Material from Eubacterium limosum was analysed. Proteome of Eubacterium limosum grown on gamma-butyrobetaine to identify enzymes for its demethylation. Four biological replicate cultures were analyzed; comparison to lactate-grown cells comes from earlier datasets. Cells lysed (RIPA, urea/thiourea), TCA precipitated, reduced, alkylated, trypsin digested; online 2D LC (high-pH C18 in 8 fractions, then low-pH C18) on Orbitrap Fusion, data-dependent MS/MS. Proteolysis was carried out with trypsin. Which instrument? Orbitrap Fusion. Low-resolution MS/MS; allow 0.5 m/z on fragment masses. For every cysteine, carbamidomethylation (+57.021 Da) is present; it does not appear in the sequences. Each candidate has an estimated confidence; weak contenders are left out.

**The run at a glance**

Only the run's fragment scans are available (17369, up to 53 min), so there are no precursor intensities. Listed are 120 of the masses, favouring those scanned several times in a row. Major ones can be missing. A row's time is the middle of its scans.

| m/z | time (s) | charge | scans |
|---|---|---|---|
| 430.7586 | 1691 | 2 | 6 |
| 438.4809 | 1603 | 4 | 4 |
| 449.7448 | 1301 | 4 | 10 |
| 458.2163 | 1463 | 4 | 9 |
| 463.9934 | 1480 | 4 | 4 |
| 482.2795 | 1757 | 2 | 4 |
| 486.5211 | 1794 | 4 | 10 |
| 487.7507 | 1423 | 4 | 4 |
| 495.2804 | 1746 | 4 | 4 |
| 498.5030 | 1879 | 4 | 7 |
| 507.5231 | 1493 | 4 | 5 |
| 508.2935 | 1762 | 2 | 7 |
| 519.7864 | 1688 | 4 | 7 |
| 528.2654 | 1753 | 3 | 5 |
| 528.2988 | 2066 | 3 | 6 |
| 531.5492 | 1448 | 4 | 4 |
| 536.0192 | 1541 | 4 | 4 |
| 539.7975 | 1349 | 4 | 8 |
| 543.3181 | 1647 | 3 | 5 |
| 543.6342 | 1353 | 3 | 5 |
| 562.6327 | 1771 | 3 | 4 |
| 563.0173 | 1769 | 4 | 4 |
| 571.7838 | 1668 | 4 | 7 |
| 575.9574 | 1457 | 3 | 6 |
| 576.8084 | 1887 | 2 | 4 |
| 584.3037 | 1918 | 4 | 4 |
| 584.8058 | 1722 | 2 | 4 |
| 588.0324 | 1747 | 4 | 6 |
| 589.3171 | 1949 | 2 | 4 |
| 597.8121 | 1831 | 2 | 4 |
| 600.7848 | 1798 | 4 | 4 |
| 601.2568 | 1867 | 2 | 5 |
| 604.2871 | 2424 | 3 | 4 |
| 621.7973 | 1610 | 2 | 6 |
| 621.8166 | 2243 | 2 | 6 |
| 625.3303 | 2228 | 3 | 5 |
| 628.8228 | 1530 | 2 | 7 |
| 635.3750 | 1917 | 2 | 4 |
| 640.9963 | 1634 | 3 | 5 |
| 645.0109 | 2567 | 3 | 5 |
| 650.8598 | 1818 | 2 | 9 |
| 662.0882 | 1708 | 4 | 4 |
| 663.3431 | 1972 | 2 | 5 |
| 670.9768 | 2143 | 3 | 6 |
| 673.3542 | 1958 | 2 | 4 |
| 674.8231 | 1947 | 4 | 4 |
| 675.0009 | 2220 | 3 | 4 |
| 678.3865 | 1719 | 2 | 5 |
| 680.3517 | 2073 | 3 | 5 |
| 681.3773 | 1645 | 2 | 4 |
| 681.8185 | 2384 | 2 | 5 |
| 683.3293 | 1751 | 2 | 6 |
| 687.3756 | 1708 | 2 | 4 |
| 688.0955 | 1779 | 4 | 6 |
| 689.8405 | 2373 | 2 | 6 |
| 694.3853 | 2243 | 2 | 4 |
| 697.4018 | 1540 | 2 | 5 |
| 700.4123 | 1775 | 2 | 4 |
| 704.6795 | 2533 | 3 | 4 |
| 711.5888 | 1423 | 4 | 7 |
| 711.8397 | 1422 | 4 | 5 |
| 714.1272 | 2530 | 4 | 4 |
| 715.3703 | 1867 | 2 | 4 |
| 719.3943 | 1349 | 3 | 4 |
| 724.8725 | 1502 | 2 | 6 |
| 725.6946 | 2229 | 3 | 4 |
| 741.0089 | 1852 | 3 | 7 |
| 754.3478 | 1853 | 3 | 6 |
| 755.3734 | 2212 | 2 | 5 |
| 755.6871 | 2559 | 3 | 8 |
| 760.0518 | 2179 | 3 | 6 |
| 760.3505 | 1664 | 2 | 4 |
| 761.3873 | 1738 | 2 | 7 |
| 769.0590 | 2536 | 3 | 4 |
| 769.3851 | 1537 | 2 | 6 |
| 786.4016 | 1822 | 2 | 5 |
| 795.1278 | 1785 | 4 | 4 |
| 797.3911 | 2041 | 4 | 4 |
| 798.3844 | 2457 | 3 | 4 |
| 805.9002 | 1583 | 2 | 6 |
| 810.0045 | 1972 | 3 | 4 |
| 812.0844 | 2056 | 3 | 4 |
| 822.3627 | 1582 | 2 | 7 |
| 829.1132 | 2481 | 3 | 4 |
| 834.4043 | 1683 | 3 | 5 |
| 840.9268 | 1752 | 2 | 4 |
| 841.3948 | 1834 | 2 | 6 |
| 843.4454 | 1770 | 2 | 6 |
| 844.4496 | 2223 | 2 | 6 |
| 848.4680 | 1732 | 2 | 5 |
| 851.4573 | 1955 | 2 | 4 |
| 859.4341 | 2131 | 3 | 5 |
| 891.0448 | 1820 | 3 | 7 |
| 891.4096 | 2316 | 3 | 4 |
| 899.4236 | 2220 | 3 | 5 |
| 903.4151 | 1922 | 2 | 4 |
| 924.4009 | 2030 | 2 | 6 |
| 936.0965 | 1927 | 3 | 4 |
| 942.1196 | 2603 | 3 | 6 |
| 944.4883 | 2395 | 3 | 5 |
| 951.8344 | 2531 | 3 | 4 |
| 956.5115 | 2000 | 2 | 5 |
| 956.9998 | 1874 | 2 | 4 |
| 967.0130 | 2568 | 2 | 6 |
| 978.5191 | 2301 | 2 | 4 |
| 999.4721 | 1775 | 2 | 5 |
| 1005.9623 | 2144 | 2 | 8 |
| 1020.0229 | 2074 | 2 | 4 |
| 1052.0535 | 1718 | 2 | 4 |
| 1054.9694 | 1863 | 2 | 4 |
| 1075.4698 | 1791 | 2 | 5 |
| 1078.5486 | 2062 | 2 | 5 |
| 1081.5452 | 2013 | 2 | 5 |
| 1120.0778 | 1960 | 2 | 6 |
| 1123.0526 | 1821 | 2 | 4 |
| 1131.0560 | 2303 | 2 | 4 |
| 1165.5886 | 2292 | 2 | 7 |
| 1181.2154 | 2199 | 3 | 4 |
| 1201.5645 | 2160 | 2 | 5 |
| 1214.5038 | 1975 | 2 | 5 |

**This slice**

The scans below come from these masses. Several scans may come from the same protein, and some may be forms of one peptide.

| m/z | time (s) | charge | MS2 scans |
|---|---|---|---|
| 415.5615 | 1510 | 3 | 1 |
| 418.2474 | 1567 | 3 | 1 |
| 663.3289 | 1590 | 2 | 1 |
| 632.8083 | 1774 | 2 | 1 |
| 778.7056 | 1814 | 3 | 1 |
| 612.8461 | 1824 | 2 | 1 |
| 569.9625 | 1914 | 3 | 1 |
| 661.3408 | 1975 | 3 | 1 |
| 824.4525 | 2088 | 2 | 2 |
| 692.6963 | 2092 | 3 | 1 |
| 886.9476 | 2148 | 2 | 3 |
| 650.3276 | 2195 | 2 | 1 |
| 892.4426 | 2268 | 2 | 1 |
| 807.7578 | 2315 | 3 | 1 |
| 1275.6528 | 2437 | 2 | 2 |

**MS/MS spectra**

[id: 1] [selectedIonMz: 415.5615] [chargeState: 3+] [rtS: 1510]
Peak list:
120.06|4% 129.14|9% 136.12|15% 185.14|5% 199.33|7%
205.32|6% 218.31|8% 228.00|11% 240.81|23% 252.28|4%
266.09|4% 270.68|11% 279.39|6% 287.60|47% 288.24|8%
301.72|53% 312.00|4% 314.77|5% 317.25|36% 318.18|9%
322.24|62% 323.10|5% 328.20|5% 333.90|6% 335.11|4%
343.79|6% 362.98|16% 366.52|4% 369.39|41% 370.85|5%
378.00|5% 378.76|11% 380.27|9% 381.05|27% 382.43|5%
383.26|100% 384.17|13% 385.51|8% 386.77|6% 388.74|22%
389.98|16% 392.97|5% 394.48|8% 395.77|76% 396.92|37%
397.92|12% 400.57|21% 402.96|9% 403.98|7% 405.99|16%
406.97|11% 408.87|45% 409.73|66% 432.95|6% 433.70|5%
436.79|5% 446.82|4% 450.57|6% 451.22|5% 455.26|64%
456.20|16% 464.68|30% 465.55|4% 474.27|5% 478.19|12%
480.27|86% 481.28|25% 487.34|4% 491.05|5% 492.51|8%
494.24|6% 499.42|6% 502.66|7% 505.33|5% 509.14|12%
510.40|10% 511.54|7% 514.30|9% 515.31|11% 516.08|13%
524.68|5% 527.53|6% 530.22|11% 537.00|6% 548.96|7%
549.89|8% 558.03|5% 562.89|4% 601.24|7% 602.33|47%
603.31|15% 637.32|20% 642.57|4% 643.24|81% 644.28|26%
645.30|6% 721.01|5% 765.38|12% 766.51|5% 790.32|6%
Fragment matches: {"y3 +VAK": 317.25, "y4 +Y": 480.27, "y4++": 240.81, "y5 +Y": 643.24, "y5++": 322.24, "y6 +F": 790.32, "y6++": 395.77, "y9++ +TGA": 510.40, "b5": 455.26, "b6 +F": 602.33, "b6++": 301.72, "b7 +Y": 765.38, "b7++": 383.26, "b8++ +Y": 464.68, "b9++ +V": 514.30, "y1-H2O": 129.14, "b10++ or y10-H2O++": 549.89, "precursor-H2O+++": 409.73, "Imm-F": 120.06, "Imm-Y": 136.12, "b5 iso1": 456.20, "y4 iso1": 481.28, "b6 iso1": 603.31, "y5 iso1": 644.28, "b7 iso1": 766.51}
First choice: KPTGAFYYVAK
Probability: 0.99

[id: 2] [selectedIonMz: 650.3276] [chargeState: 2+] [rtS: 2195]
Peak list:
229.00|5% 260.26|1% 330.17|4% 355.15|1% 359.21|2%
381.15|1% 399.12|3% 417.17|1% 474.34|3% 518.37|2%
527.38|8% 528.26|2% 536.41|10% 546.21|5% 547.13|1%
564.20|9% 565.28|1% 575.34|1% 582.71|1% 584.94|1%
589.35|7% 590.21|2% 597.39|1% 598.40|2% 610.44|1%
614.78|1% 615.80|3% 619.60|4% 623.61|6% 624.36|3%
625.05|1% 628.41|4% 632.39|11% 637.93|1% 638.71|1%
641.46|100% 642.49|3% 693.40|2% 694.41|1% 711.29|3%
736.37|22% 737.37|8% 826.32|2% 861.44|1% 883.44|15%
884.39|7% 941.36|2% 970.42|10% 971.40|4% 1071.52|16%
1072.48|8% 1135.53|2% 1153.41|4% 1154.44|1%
Fragment matches: {"y4": 474.34, "y5 +D": 589.35, "y6 +F": 736.37, "y7 +F": 883.44, "y8 +S": 970.42, "y9 +T": 1071.52, "y9++": 536.41, "b2 +LD": 229.00, "b3 +T": 330.17, "b5 +SF": 564.20, "b6 +F": 711.29, "b10": 1153.41, "y9-H2O++": 527.38, "b4-H2O": 399.12, "b5-H2O": 546.21, "precursor-H2O++": 641.46, "b5-H2O iso1": 547.13, "b5 iso1": 565.28, "y5 iso1": 590.21, "y6 iso1": 737.37, "y7 iso1": 884.39, "y8 iso1": 971.40, "y9 iso1": 1072.48, "b10 iso1": 1154.44}
First choice: LDTSFFDDVLK
Probability: 0.99

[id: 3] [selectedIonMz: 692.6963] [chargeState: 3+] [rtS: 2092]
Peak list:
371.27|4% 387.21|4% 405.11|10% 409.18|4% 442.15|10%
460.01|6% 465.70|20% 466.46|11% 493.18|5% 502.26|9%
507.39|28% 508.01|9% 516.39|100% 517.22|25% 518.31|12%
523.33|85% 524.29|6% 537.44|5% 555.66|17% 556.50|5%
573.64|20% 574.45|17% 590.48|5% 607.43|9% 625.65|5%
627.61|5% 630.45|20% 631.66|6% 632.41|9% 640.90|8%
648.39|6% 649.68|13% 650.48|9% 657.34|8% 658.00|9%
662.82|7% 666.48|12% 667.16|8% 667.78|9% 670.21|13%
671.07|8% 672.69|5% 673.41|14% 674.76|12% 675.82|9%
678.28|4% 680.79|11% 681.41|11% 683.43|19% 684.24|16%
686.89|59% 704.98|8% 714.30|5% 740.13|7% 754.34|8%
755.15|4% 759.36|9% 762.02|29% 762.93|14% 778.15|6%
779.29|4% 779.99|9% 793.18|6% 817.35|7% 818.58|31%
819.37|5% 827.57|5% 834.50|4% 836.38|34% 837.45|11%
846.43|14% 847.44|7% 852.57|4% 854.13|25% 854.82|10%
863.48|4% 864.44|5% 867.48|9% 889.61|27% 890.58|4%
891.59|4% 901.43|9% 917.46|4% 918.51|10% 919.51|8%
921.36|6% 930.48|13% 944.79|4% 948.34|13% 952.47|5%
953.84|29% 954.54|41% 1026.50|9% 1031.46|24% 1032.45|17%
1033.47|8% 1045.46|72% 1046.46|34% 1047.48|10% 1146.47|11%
Fragment matches: {"y3 +EEK": 405.11, "y8": 948.34, "y9 +P": 1045.46, "y9++": 523.33, "y10 +T": 1146.47, "y10++": 573.64, "y11++ +L": 630.45, "b7": 817.35, "b9 +LT": 1031.46, "b9++": 516.39, "b14++": 779.99, "b15++ +I": 836.38, "y3-H2O": 387.21, "b8 or y8-H2O": 930.48, "b9 iso1": 1032.45, "y9 iso1": 1046.46}
First choice: FRGDVELLTPGIEMIEEK
Probability: 0.99

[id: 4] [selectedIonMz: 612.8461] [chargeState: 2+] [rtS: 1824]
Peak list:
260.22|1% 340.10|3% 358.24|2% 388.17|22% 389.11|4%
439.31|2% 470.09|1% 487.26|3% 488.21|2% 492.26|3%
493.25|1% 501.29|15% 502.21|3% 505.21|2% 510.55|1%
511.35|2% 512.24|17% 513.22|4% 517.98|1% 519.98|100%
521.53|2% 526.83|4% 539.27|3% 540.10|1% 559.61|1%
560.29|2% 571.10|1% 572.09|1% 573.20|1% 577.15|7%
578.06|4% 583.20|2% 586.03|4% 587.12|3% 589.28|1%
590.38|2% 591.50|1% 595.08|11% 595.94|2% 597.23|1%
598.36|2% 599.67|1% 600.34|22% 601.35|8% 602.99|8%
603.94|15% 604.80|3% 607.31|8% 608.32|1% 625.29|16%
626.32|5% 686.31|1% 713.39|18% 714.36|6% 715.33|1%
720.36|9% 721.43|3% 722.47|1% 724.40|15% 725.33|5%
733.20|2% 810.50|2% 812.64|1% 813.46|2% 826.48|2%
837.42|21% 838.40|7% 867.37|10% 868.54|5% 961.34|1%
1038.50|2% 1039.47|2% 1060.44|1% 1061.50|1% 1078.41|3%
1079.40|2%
Fragment matches: {"y4": 388.17, "y5 +I": 501.29, "y6 +V": 600.34, "y7 +I": 713.39, "y10 +PDL": 1038.50, "y10++": 519.98, "b5": 512.24, "b6 +I": 625.29, "b7 +V": 724.40, "b8 +I": 837.42, "b11 +PGS": 1078.41, "b6-H2O": 607.31, "precursor-H2O++": 603.94, "y4 iso1": 389.11, "y5 iso1": 502.21, "b5 iso1": 513.22, "y6 iso1": 601.35, "b6-H2O iso1": 608.32, "b6 iso1": 626.32, "y7 iso1": 714.36, "b7 iso1": 725.33, "b8 iso1": 838.40, "b11 iso1": 1079.40}
First choice: ADPDLIVIPGSK
Probability: 0.99

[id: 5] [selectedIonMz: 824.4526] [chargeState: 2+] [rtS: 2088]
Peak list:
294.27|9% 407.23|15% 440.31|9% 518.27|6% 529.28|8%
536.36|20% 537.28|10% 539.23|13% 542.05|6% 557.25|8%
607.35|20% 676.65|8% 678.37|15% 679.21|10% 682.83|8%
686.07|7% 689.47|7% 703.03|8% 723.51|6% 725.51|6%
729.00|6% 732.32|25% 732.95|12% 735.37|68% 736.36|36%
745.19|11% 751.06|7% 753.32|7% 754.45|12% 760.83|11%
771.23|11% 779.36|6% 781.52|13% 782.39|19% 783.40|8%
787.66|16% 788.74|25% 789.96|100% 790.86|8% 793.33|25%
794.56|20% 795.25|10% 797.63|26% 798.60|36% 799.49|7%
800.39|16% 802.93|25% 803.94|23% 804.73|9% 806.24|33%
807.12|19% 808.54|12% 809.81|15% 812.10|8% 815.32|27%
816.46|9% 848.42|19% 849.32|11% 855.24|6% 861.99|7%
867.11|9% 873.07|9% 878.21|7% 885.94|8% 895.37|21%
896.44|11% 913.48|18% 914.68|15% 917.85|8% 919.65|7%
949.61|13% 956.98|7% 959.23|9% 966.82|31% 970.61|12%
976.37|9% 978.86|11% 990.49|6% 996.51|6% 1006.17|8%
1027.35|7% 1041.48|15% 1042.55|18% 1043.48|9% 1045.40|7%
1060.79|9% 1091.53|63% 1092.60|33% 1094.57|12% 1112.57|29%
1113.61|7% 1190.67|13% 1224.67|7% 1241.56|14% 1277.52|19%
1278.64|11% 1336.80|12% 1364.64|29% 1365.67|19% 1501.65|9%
Fragment matches: {"y2 +FK": 294.27, "y3 +L": 407.23, "y4 +E": 536.36, "y5 +A": 607.35, "y6 +A": 678.37, "y7 +G": 735.37, "y8 +L": 848.42, "y9 +Q": 976.37, "y10 +D": 1091.53, "y11 +V": 1190.67, "y12 +S": 1277.52, "y13 +S": 1364.64, "y13++": 682.83, "y14++ +V": 732.32, "b6": 557.25, "b8 +DQ": 800.39, "b9 +L": 913.48, "b10 +G": 970.61, "b11 +A": 1041.48, "b12 +A": 1112.57, "b13 +E": 1241.56, "b15 +LF": 1501.65, "y4-H2O": 518.27, "y14-H2O++": 723.51, "b5-H2O": 440.31, "b6-H2O": 539.23, "b8-H2O": 782.39, "b9-H2O": 895.37, "b12-H2O": 1094.57, "b13-NH3": 1224.67, "a6": 529.28, "precursor-H2O++": 815.32, "y7 iso1": 736.36, "y8 iso1": 849.32, "y10 iso1": 1092.60, "b12 iso1": 1113.61, "y12 iso1": 1278.64, "y13 iso1": 1365.67}
First choice: LAVSSVDQLGAAELFK
Probability: 0.99

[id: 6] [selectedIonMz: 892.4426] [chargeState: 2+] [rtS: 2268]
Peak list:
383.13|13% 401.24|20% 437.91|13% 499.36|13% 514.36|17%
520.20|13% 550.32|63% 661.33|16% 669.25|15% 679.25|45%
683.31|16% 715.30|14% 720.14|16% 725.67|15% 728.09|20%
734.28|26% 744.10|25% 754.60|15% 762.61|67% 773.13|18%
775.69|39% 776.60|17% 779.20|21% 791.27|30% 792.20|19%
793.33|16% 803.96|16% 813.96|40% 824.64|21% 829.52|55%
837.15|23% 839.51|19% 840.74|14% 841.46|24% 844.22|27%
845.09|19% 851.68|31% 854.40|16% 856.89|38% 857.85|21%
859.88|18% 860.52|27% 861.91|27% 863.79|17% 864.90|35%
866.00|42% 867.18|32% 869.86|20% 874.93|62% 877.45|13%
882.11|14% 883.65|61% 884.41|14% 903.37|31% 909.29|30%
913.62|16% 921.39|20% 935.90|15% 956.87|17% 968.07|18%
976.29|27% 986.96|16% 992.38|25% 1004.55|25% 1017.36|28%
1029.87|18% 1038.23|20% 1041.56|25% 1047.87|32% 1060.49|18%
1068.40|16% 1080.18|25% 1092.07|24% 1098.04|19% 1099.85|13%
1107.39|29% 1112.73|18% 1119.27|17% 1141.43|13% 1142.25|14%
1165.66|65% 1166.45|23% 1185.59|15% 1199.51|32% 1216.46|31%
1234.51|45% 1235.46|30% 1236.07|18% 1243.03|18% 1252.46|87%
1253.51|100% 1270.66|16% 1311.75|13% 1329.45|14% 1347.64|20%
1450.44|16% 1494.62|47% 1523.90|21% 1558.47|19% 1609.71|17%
Fragment matches: {"y4": 550.32, "y5 +E": 679.25, "y7 +EL": 921.39, "y10 +SDE": 1252.46, "y11++ +L": 683.31, "y13++ +SA": 762.61, "b7": 734.28, "b9 +EE": 992.38, "b11 +LE": 1234.51, "b12 +I": 1347.64, "b13 +F": 1494.62, "b14 +D": 1609.71, "b4-H2O": 401.24, "b11-H2O": 1216.46, "precursor-H2O++": 883.65, "b11 iso1": 1235.46}
First choice: FLSALSDEELEIFDR
Probability: 0.99

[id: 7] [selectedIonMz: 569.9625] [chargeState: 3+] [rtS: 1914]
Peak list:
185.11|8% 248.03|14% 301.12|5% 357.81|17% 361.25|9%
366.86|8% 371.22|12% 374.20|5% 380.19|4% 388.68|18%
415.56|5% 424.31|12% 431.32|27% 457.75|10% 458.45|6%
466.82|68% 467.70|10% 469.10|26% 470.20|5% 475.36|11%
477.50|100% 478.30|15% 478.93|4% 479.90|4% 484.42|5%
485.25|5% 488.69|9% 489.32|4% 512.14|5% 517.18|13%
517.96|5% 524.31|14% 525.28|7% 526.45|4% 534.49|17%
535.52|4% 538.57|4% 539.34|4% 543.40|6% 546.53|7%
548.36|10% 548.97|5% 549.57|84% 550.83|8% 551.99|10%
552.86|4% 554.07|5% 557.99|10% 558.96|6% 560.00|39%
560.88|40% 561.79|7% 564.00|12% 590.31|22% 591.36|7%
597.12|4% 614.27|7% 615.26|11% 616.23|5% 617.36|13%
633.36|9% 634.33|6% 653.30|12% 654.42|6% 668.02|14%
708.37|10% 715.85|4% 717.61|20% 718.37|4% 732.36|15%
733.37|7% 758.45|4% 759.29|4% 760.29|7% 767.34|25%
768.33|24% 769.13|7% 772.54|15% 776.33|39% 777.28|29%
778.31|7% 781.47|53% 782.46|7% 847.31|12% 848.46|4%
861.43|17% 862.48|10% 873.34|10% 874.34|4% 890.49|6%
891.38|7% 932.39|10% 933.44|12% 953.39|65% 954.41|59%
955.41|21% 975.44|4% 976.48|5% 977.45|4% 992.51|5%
Fragment matches: {"y3 +VQK": 374.20, "y4 +T": 475.36, "y5 +D": 590.31, "y6 +W": 776.33, "y6++": 388.68, "y7 +A": 847.31, "y7++": 424.31, "y8 +E": 976.48, "y8++": 488.69, "b5": 633.36, "b6 +V": 732.36, "b6++": 366.86, "b7 +E": 861.43, "b7++": 431.32, "b8 +A": 932.39, "b8++": 466.82, "b9++ +W": 560.00, "b10++ +D": 617.36, "b11++ +T": 668.02, "b12++ +V": 717.61, "b13++ +Q": 781.47, "b5-H2O": 615.26, "b8-H2O++": 457.75, "b9-H2O++": 550.83, "b12-H2O++": 708.37, "b13-H2O++": 772.54, "precursor-H2O+++": 564.00, "y5 iso1": 591.36, "b6 iso1": 733.37, "y7 iso1": 848.46, "b7 iso1": 862.48}
First choice: RLDFTVEAWDTVQK
Probability: 0.99

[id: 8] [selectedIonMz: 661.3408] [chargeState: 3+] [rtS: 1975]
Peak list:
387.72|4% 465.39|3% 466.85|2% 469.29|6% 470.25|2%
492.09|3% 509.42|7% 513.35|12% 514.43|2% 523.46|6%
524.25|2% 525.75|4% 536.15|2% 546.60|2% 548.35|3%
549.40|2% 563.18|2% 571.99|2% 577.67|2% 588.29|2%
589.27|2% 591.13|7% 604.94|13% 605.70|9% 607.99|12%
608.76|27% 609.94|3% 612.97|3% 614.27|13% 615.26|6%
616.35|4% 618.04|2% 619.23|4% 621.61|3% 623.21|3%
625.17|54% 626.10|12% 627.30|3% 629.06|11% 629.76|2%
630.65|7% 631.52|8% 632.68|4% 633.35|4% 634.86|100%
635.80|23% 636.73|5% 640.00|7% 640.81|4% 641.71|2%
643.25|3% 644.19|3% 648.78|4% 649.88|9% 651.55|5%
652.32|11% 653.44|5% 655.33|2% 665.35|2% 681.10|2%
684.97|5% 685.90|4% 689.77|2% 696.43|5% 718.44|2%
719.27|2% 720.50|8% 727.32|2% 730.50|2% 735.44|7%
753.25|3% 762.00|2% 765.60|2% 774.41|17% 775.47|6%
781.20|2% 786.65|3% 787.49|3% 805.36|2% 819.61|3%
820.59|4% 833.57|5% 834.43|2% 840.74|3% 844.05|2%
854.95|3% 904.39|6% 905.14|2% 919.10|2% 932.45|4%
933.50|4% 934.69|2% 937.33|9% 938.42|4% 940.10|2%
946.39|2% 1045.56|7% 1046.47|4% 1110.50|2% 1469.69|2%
Fragment matches: {"y4": 513.35, "y5 +T": 614.27, "y6 +C": 774.41, "y7 +Y": 937.33, "y8++ +L": 525.75, "b5": 619.23, "b8 +VDV": 932.45, "b8++": 466.85, "b9 +L": 1045.56, "b9++": 523.46, "b10++ +Y": 604.94, "b11++ +C": 684.97, "b12 +T": 1469.69, "b12++": 735.44, "y4 iso1": 514.43, "y5 iso1": 615.26, "y6 iso1": 775.47, "y7 iso1": 938.42, "b9 iso1": 1046.47}
First choice: FKDIDVDVLYCTPLQR
Probability: 0.99

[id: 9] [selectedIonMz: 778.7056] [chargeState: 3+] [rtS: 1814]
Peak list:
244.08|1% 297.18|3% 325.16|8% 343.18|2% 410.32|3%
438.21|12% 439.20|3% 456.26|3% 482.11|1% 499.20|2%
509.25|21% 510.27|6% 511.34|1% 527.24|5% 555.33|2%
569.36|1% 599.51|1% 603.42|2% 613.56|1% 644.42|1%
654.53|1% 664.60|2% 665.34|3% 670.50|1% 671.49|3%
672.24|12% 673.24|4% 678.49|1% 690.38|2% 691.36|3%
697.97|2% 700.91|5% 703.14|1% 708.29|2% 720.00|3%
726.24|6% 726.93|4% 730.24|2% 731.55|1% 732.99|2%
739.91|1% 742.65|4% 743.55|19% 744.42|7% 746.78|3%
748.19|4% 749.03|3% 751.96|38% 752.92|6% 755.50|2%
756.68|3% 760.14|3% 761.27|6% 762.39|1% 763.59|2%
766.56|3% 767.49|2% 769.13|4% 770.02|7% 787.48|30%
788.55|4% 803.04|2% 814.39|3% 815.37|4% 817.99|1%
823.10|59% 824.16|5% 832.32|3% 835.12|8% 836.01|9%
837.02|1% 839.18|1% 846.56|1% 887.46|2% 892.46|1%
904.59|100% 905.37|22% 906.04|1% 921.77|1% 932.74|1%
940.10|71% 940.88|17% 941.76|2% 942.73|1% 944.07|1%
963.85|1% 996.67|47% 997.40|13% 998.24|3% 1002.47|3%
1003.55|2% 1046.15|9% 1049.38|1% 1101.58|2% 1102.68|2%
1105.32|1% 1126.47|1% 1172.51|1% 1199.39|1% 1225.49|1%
Fragment matches: {"y13++": 751.96, "y14++ +A": 787.48, "y15++ +A": 823.10, "y16++ +Y": 904.59, "y17++ +A": 940.10, "y18++ +L": 996.67, "y19++ +V": 1046.15, "b3 +ENV": 343.18, "b4 +L": 456.26, "b5 +A": 527.24, "b6 +Y": 690.38, "b7 +A": 761.27, "b8 +A": 832.32, "b3-H2O": 325.16, "b4-H2O": 438.21, "b5-H2O": 509.25, "b6-H2O": 672.24, "b8-NH3": 815.37, "b7 iso1": 762.39}
First choice: ENVLAYAAPEGENALREEACK
Probability: 0.99

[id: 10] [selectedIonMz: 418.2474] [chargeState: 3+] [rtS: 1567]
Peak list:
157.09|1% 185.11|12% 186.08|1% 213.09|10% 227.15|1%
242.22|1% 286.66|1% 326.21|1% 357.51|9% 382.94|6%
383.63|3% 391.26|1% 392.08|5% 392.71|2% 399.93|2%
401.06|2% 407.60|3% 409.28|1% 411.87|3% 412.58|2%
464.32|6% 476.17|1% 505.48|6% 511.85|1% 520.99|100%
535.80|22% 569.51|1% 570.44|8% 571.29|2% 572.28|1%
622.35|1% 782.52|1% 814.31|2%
Fragment matches: {"y8": 814.31, "y8++": 407.60, "y9++ +I": 464.32, "y10++ +I": 520.99, "y11++ +V": 570.44, "b2 +IV": 213.09, "a2": 185.11}
First choice: IVIIASGDLSHK
Probability: 0.99

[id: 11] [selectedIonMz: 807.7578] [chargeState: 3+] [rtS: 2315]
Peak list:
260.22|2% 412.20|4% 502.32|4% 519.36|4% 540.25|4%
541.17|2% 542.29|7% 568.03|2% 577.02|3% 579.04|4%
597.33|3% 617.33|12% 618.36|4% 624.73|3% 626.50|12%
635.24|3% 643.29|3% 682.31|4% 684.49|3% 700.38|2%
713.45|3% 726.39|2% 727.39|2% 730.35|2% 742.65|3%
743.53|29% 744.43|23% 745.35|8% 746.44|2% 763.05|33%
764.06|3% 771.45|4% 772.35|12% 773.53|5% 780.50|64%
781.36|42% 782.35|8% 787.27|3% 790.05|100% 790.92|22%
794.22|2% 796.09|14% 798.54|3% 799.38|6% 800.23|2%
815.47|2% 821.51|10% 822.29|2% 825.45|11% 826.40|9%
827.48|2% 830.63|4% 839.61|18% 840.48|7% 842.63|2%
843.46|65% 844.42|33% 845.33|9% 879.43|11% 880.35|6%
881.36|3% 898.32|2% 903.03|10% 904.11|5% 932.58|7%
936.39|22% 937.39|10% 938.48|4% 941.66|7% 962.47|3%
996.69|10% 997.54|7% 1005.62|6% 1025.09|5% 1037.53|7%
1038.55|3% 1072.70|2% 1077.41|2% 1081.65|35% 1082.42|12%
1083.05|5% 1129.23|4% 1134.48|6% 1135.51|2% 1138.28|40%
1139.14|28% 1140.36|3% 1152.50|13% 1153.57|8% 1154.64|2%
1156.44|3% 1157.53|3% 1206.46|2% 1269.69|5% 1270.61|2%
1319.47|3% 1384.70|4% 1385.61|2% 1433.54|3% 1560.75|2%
Fragment matches: no assignments
First choice: unknown

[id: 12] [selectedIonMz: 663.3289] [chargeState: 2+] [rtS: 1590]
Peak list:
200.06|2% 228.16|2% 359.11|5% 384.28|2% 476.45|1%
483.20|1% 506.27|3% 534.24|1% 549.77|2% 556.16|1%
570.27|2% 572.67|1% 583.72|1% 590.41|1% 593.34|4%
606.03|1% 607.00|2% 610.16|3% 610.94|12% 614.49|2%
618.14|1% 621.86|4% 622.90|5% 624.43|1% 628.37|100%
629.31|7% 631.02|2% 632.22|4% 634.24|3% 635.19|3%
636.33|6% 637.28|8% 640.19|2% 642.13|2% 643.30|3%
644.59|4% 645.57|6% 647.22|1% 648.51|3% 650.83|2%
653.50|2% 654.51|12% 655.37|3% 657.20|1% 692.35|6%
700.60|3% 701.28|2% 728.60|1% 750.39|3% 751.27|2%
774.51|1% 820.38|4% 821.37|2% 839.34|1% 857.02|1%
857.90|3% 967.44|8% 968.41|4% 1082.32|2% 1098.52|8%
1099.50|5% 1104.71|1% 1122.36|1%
Fragment matches: {"y8": 692.35, "y9 +Q": 820.38, "y10 +F": 967.44, "y11 +M": 1098.52, "b2 +NI": 228.16, "b3 +M": 359.11, "b4 +F": 506.27, "b5 +Q": 634.24, "precursor-H2O++": 654.51, "y10 iso1": 968.41, "y11 iso1": 1099.50}
First choice: NIMFQGTGSSVGK
Probability: 0.99

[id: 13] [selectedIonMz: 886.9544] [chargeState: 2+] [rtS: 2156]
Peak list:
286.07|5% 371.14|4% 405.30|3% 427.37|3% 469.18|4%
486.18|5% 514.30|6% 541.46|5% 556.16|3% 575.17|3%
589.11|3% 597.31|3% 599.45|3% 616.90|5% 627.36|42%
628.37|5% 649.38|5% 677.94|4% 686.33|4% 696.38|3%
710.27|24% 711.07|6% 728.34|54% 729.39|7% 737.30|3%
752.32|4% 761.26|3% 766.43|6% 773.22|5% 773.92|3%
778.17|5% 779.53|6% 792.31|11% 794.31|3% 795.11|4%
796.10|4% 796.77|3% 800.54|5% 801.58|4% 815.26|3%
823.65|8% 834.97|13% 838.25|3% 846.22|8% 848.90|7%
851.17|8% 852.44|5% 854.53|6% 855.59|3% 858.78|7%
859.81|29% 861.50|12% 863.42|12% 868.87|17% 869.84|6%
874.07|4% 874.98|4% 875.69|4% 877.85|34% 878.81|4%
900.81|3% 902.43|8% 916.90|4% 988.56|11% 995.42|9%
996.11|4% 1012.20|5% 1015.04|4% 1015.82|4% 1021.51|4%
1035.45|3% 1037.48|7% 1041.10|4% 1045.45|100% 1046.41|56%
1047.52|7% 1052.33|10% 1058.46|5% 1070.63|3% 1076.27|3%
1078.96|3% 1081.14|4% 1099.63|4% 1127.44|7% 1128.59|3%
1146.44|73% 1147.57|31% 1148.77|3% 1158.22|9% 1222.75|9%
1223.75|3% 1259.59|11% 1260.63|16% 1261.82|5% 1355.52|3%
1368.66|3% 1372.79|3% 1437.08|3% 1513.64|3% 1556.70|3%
Relative to scan 3, the neutral mass is about 303.17 Da lighter. Shared peaks include scan 3's y9 and y10. Moved by the same mass: scan 3's b9 to 728.34 (b7 here).
Fragment matches: {"y5": 649.38, "y9": 1045.45, "y10 +T": 1146.44, "y11 +L": 1259.59, "b6": 627.36, "b7 +T": 728.34, "b10 +PGI": 995.42, "b13 +EMI": 1368.66, "y6-NH3": 761.26, "b7-H2O": 710.27, "a5": 486.18, "precursor-H2O++": 877.85, "b6 iso1": 628.37, "b7 iso1": 729.39, "y9 iso1": 1046.41, "y10 iso1": 1147.57}
First choice: GDVELLTPGIEMIEEK
Probability: 0.99

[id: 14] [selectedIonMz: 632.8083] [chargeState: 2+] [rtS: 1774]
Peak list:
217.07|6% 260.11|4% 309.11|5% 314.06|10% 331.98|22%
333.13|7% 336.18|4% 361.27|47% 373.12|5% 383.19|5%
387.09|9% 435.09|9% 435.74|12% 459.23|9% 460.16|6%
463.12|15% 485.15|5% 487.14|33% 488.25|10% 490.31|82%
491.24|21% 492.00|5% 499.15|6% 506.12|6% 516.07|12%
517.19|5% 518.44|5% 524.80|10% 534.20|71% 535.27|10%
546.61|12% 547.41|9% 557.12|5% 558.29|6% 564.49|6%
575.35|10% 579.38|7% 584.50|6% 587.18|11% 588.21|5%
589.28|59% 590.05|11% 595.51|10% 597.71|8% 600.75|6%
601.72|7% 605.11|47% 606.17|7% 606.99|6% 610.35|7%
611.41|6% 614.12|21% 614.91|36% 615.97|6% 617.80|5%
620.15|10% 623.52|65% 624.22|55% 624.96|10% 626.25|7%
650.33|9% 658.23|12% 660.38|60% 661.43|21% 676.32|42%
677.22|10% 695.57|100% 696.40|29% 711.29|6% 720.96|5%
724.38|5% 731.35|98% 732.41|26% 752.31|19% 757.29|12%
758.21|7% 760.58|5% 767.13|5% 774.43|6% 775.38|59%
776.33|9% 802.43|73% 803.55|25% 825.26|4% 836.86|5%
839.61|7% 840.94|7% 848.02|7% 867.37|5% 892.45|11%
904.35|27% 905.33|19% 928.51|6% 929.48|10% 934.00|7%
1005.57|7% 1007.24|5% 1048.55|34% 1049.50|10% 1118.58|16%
Fragment matches: {"y2 +LK": 260.11, "y3 +T": 361.27, "y4 +E": 490.31, "y5 +V": 589.28, "y6 +A": 660.38, "y7 +A": 731.35, "y8 +A": 802.43, "y10 +DM": 1048.55, "y10++": 524.80, "y11++ +T": 575.35, "b2 +DT": 217.07, "b3 +D": 331.98, "b4 +M": 463.12, "b5 +A": 534.20, "b6 +A": 605.11, "b7 +A": 676.32, "b8 +V": 775.38, "b9 +E": 904.35, "b11 +TL": 1118.58, "b3-H2O": 314.06, "b5-H2O": 516.07, "b6-H2O": 587.18, "b7-H2O": 658.23, "b8-H2O": 757.29, "a4": 435.09, "a5": 506.12, "precursor-H2O++": 623.52, "y4 iso1": 491.24, "b5 iso1": 535.27, "b6-H2O iso1": 588.21, "b6 iso1": 606.17, "y6 iso1": 661.43, "b7 iso1": 677.22, "y7 iso1": 732.41, "b8-H2O iso1": 758.21, "b8 iso1": 776.33, "y8 iso1": 803.55, "b9 iso1": 905.33, "y10 iso1": 1049.50}
First choice: DTDMAAAVETLK
Probability: 0.99

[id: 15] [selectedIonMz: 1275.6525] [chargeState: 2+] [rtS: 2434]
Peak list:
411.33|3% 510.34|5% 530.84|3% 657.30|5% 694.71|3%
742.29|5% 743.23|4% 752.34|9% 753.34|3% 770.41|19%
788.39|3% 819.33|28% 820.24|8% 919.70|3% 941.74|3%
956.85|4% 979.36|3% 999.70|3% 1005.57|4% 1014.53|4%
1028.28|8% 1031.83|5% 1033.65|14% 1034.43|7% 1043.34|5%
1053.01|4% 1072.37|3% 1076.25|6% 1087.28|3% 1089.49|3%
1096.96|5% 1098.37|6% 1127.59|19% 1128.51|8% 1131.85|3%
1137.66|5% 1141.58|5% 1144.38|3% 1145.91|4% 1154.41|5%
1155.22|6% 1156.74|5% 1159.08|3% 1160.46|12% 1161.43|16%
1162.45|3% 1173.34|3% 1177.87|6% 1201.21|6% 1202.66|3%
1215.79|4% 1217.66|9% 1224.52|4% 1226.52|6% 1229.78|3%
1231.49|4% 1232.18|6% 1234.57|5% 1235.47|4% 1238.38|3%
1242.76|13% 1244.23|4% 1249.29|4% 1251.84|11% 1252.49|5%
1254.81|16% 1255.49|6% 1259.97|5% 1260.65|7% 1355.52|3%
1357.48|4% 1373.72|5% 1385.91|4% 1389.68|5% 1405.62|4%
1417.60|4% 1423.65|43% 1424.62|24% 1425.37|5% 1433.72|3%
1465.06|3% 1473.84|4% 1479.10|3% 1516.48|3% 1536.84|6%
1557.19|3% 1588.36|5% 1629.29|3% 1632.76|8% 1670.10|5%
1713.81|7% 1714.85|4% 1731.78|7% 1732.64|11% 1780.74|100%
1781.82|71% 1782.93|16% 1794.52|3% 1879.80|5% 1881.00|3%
Fragment matches: {"y7": 819.33, "y10 +QTI": 1161.43, "y11 +V": 1260.65, "y12 +Y": 1423.65, "y13 +I": 1536.84, "y15 +PF": 1780.74, "y16 +V": 1879.80, "b7": 770.41, "b9 +PF": 1014.53, "b10 +I": 1127.59, "b12 +YV": 1389.68, "b15 +QTI": 1731.78, "y11-H2O": 1242.76, "y12-H2O": 1405.62, "b7-H2O": 752.34, "b15-H2O": 1713.81, "a7": 742.29, "y9 or y18++": 1033.65, "b7-H2O iso1": 753.34, "y7 iso1": 820.24, "b10 iso1": 1128.51, "y10 iso1": 1162.45, "y12 iso1": 1424.62, "y15 iso1": 1781.82, "y16 iso1": 1881.00}
First choice: EILEEGVPFIYVQTIGETVEER
Probability: 0.90

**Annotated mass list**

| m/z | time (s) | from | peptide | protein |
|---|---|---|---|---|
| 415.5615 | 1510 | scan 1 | KPTGAFYYVAK | Aminotransferase (A0ABT5UWU0) |
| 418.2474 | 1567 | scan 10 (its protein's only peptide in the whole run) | IVIIASGDLSHK | Extradiol ring-cleavage dioxygenase (A0AAC9W4N4) (rests on one peptide) |
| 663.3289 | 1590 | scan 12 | NIMFQGTGSSVGK | cobQ |
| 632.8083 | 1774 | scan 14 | DTDMAAAVETLK | Aminotransferase (A0ABT5UWU0) |
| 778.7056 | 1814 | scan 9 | ENVLAYAAPEGENALREEACK | Aminotransferase (A0ABT5UWU0) |
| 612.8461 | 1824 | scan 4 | ADPDLIVIPGSK | cobQ |
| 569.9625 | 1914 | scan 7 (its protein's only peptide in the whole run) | RLDFTVEAWDTVQK | Thioesterase (A0A0U3FUE7) (rests on one peptide) |
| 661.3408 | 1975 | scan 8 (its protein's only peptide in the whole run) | FKDIDVDVLYCTPLQR | Histidine phosphatase family protein (A0AAC9QRD7) (rests on one peptide) |
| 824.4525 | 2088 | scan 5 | LAVSSVDQLGAAELFK | Aminotransferase (A0ABT5UWU0) |
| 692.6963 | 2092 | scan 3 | FRGDVELLTPGIEMIEEK | cobQ |
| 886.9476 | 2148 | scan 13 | GDVELLTPGIEMIEEK | cobQ |
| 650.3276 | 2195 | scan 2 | LDTSFFDDVLK | Aminotransferase (A0ABT5UWU0) |
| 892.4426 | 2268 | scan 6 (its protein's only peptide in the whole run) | FLSALSDEELEIFDR | HTH marR-type domain-containing protein (A0AAC9QWD1) (rests on one peptide) |
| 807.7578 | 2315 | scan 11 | unknown | - |
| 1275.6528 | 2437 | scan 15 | EILEEGVPFIYVQTIGETVEER | Transaldolase (A0AAC9QSS6) |

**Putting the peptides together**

- Scans 1, 2, 5, 9 and 14: 5 peptides of Aminotransferase (PTZ04_19405, A0ABT5UWU0). These scans cover residues 57-77, 266-292, 315-325 and 376-387 of its 402 residues.
- Scans 3, 4, 12 and 13: 4 peptides of Cobyric acid synthase (cobQ, A0AAC9W3D3). These scans cover residues 6-18, 200-217 and 290-301 of its 499 residues.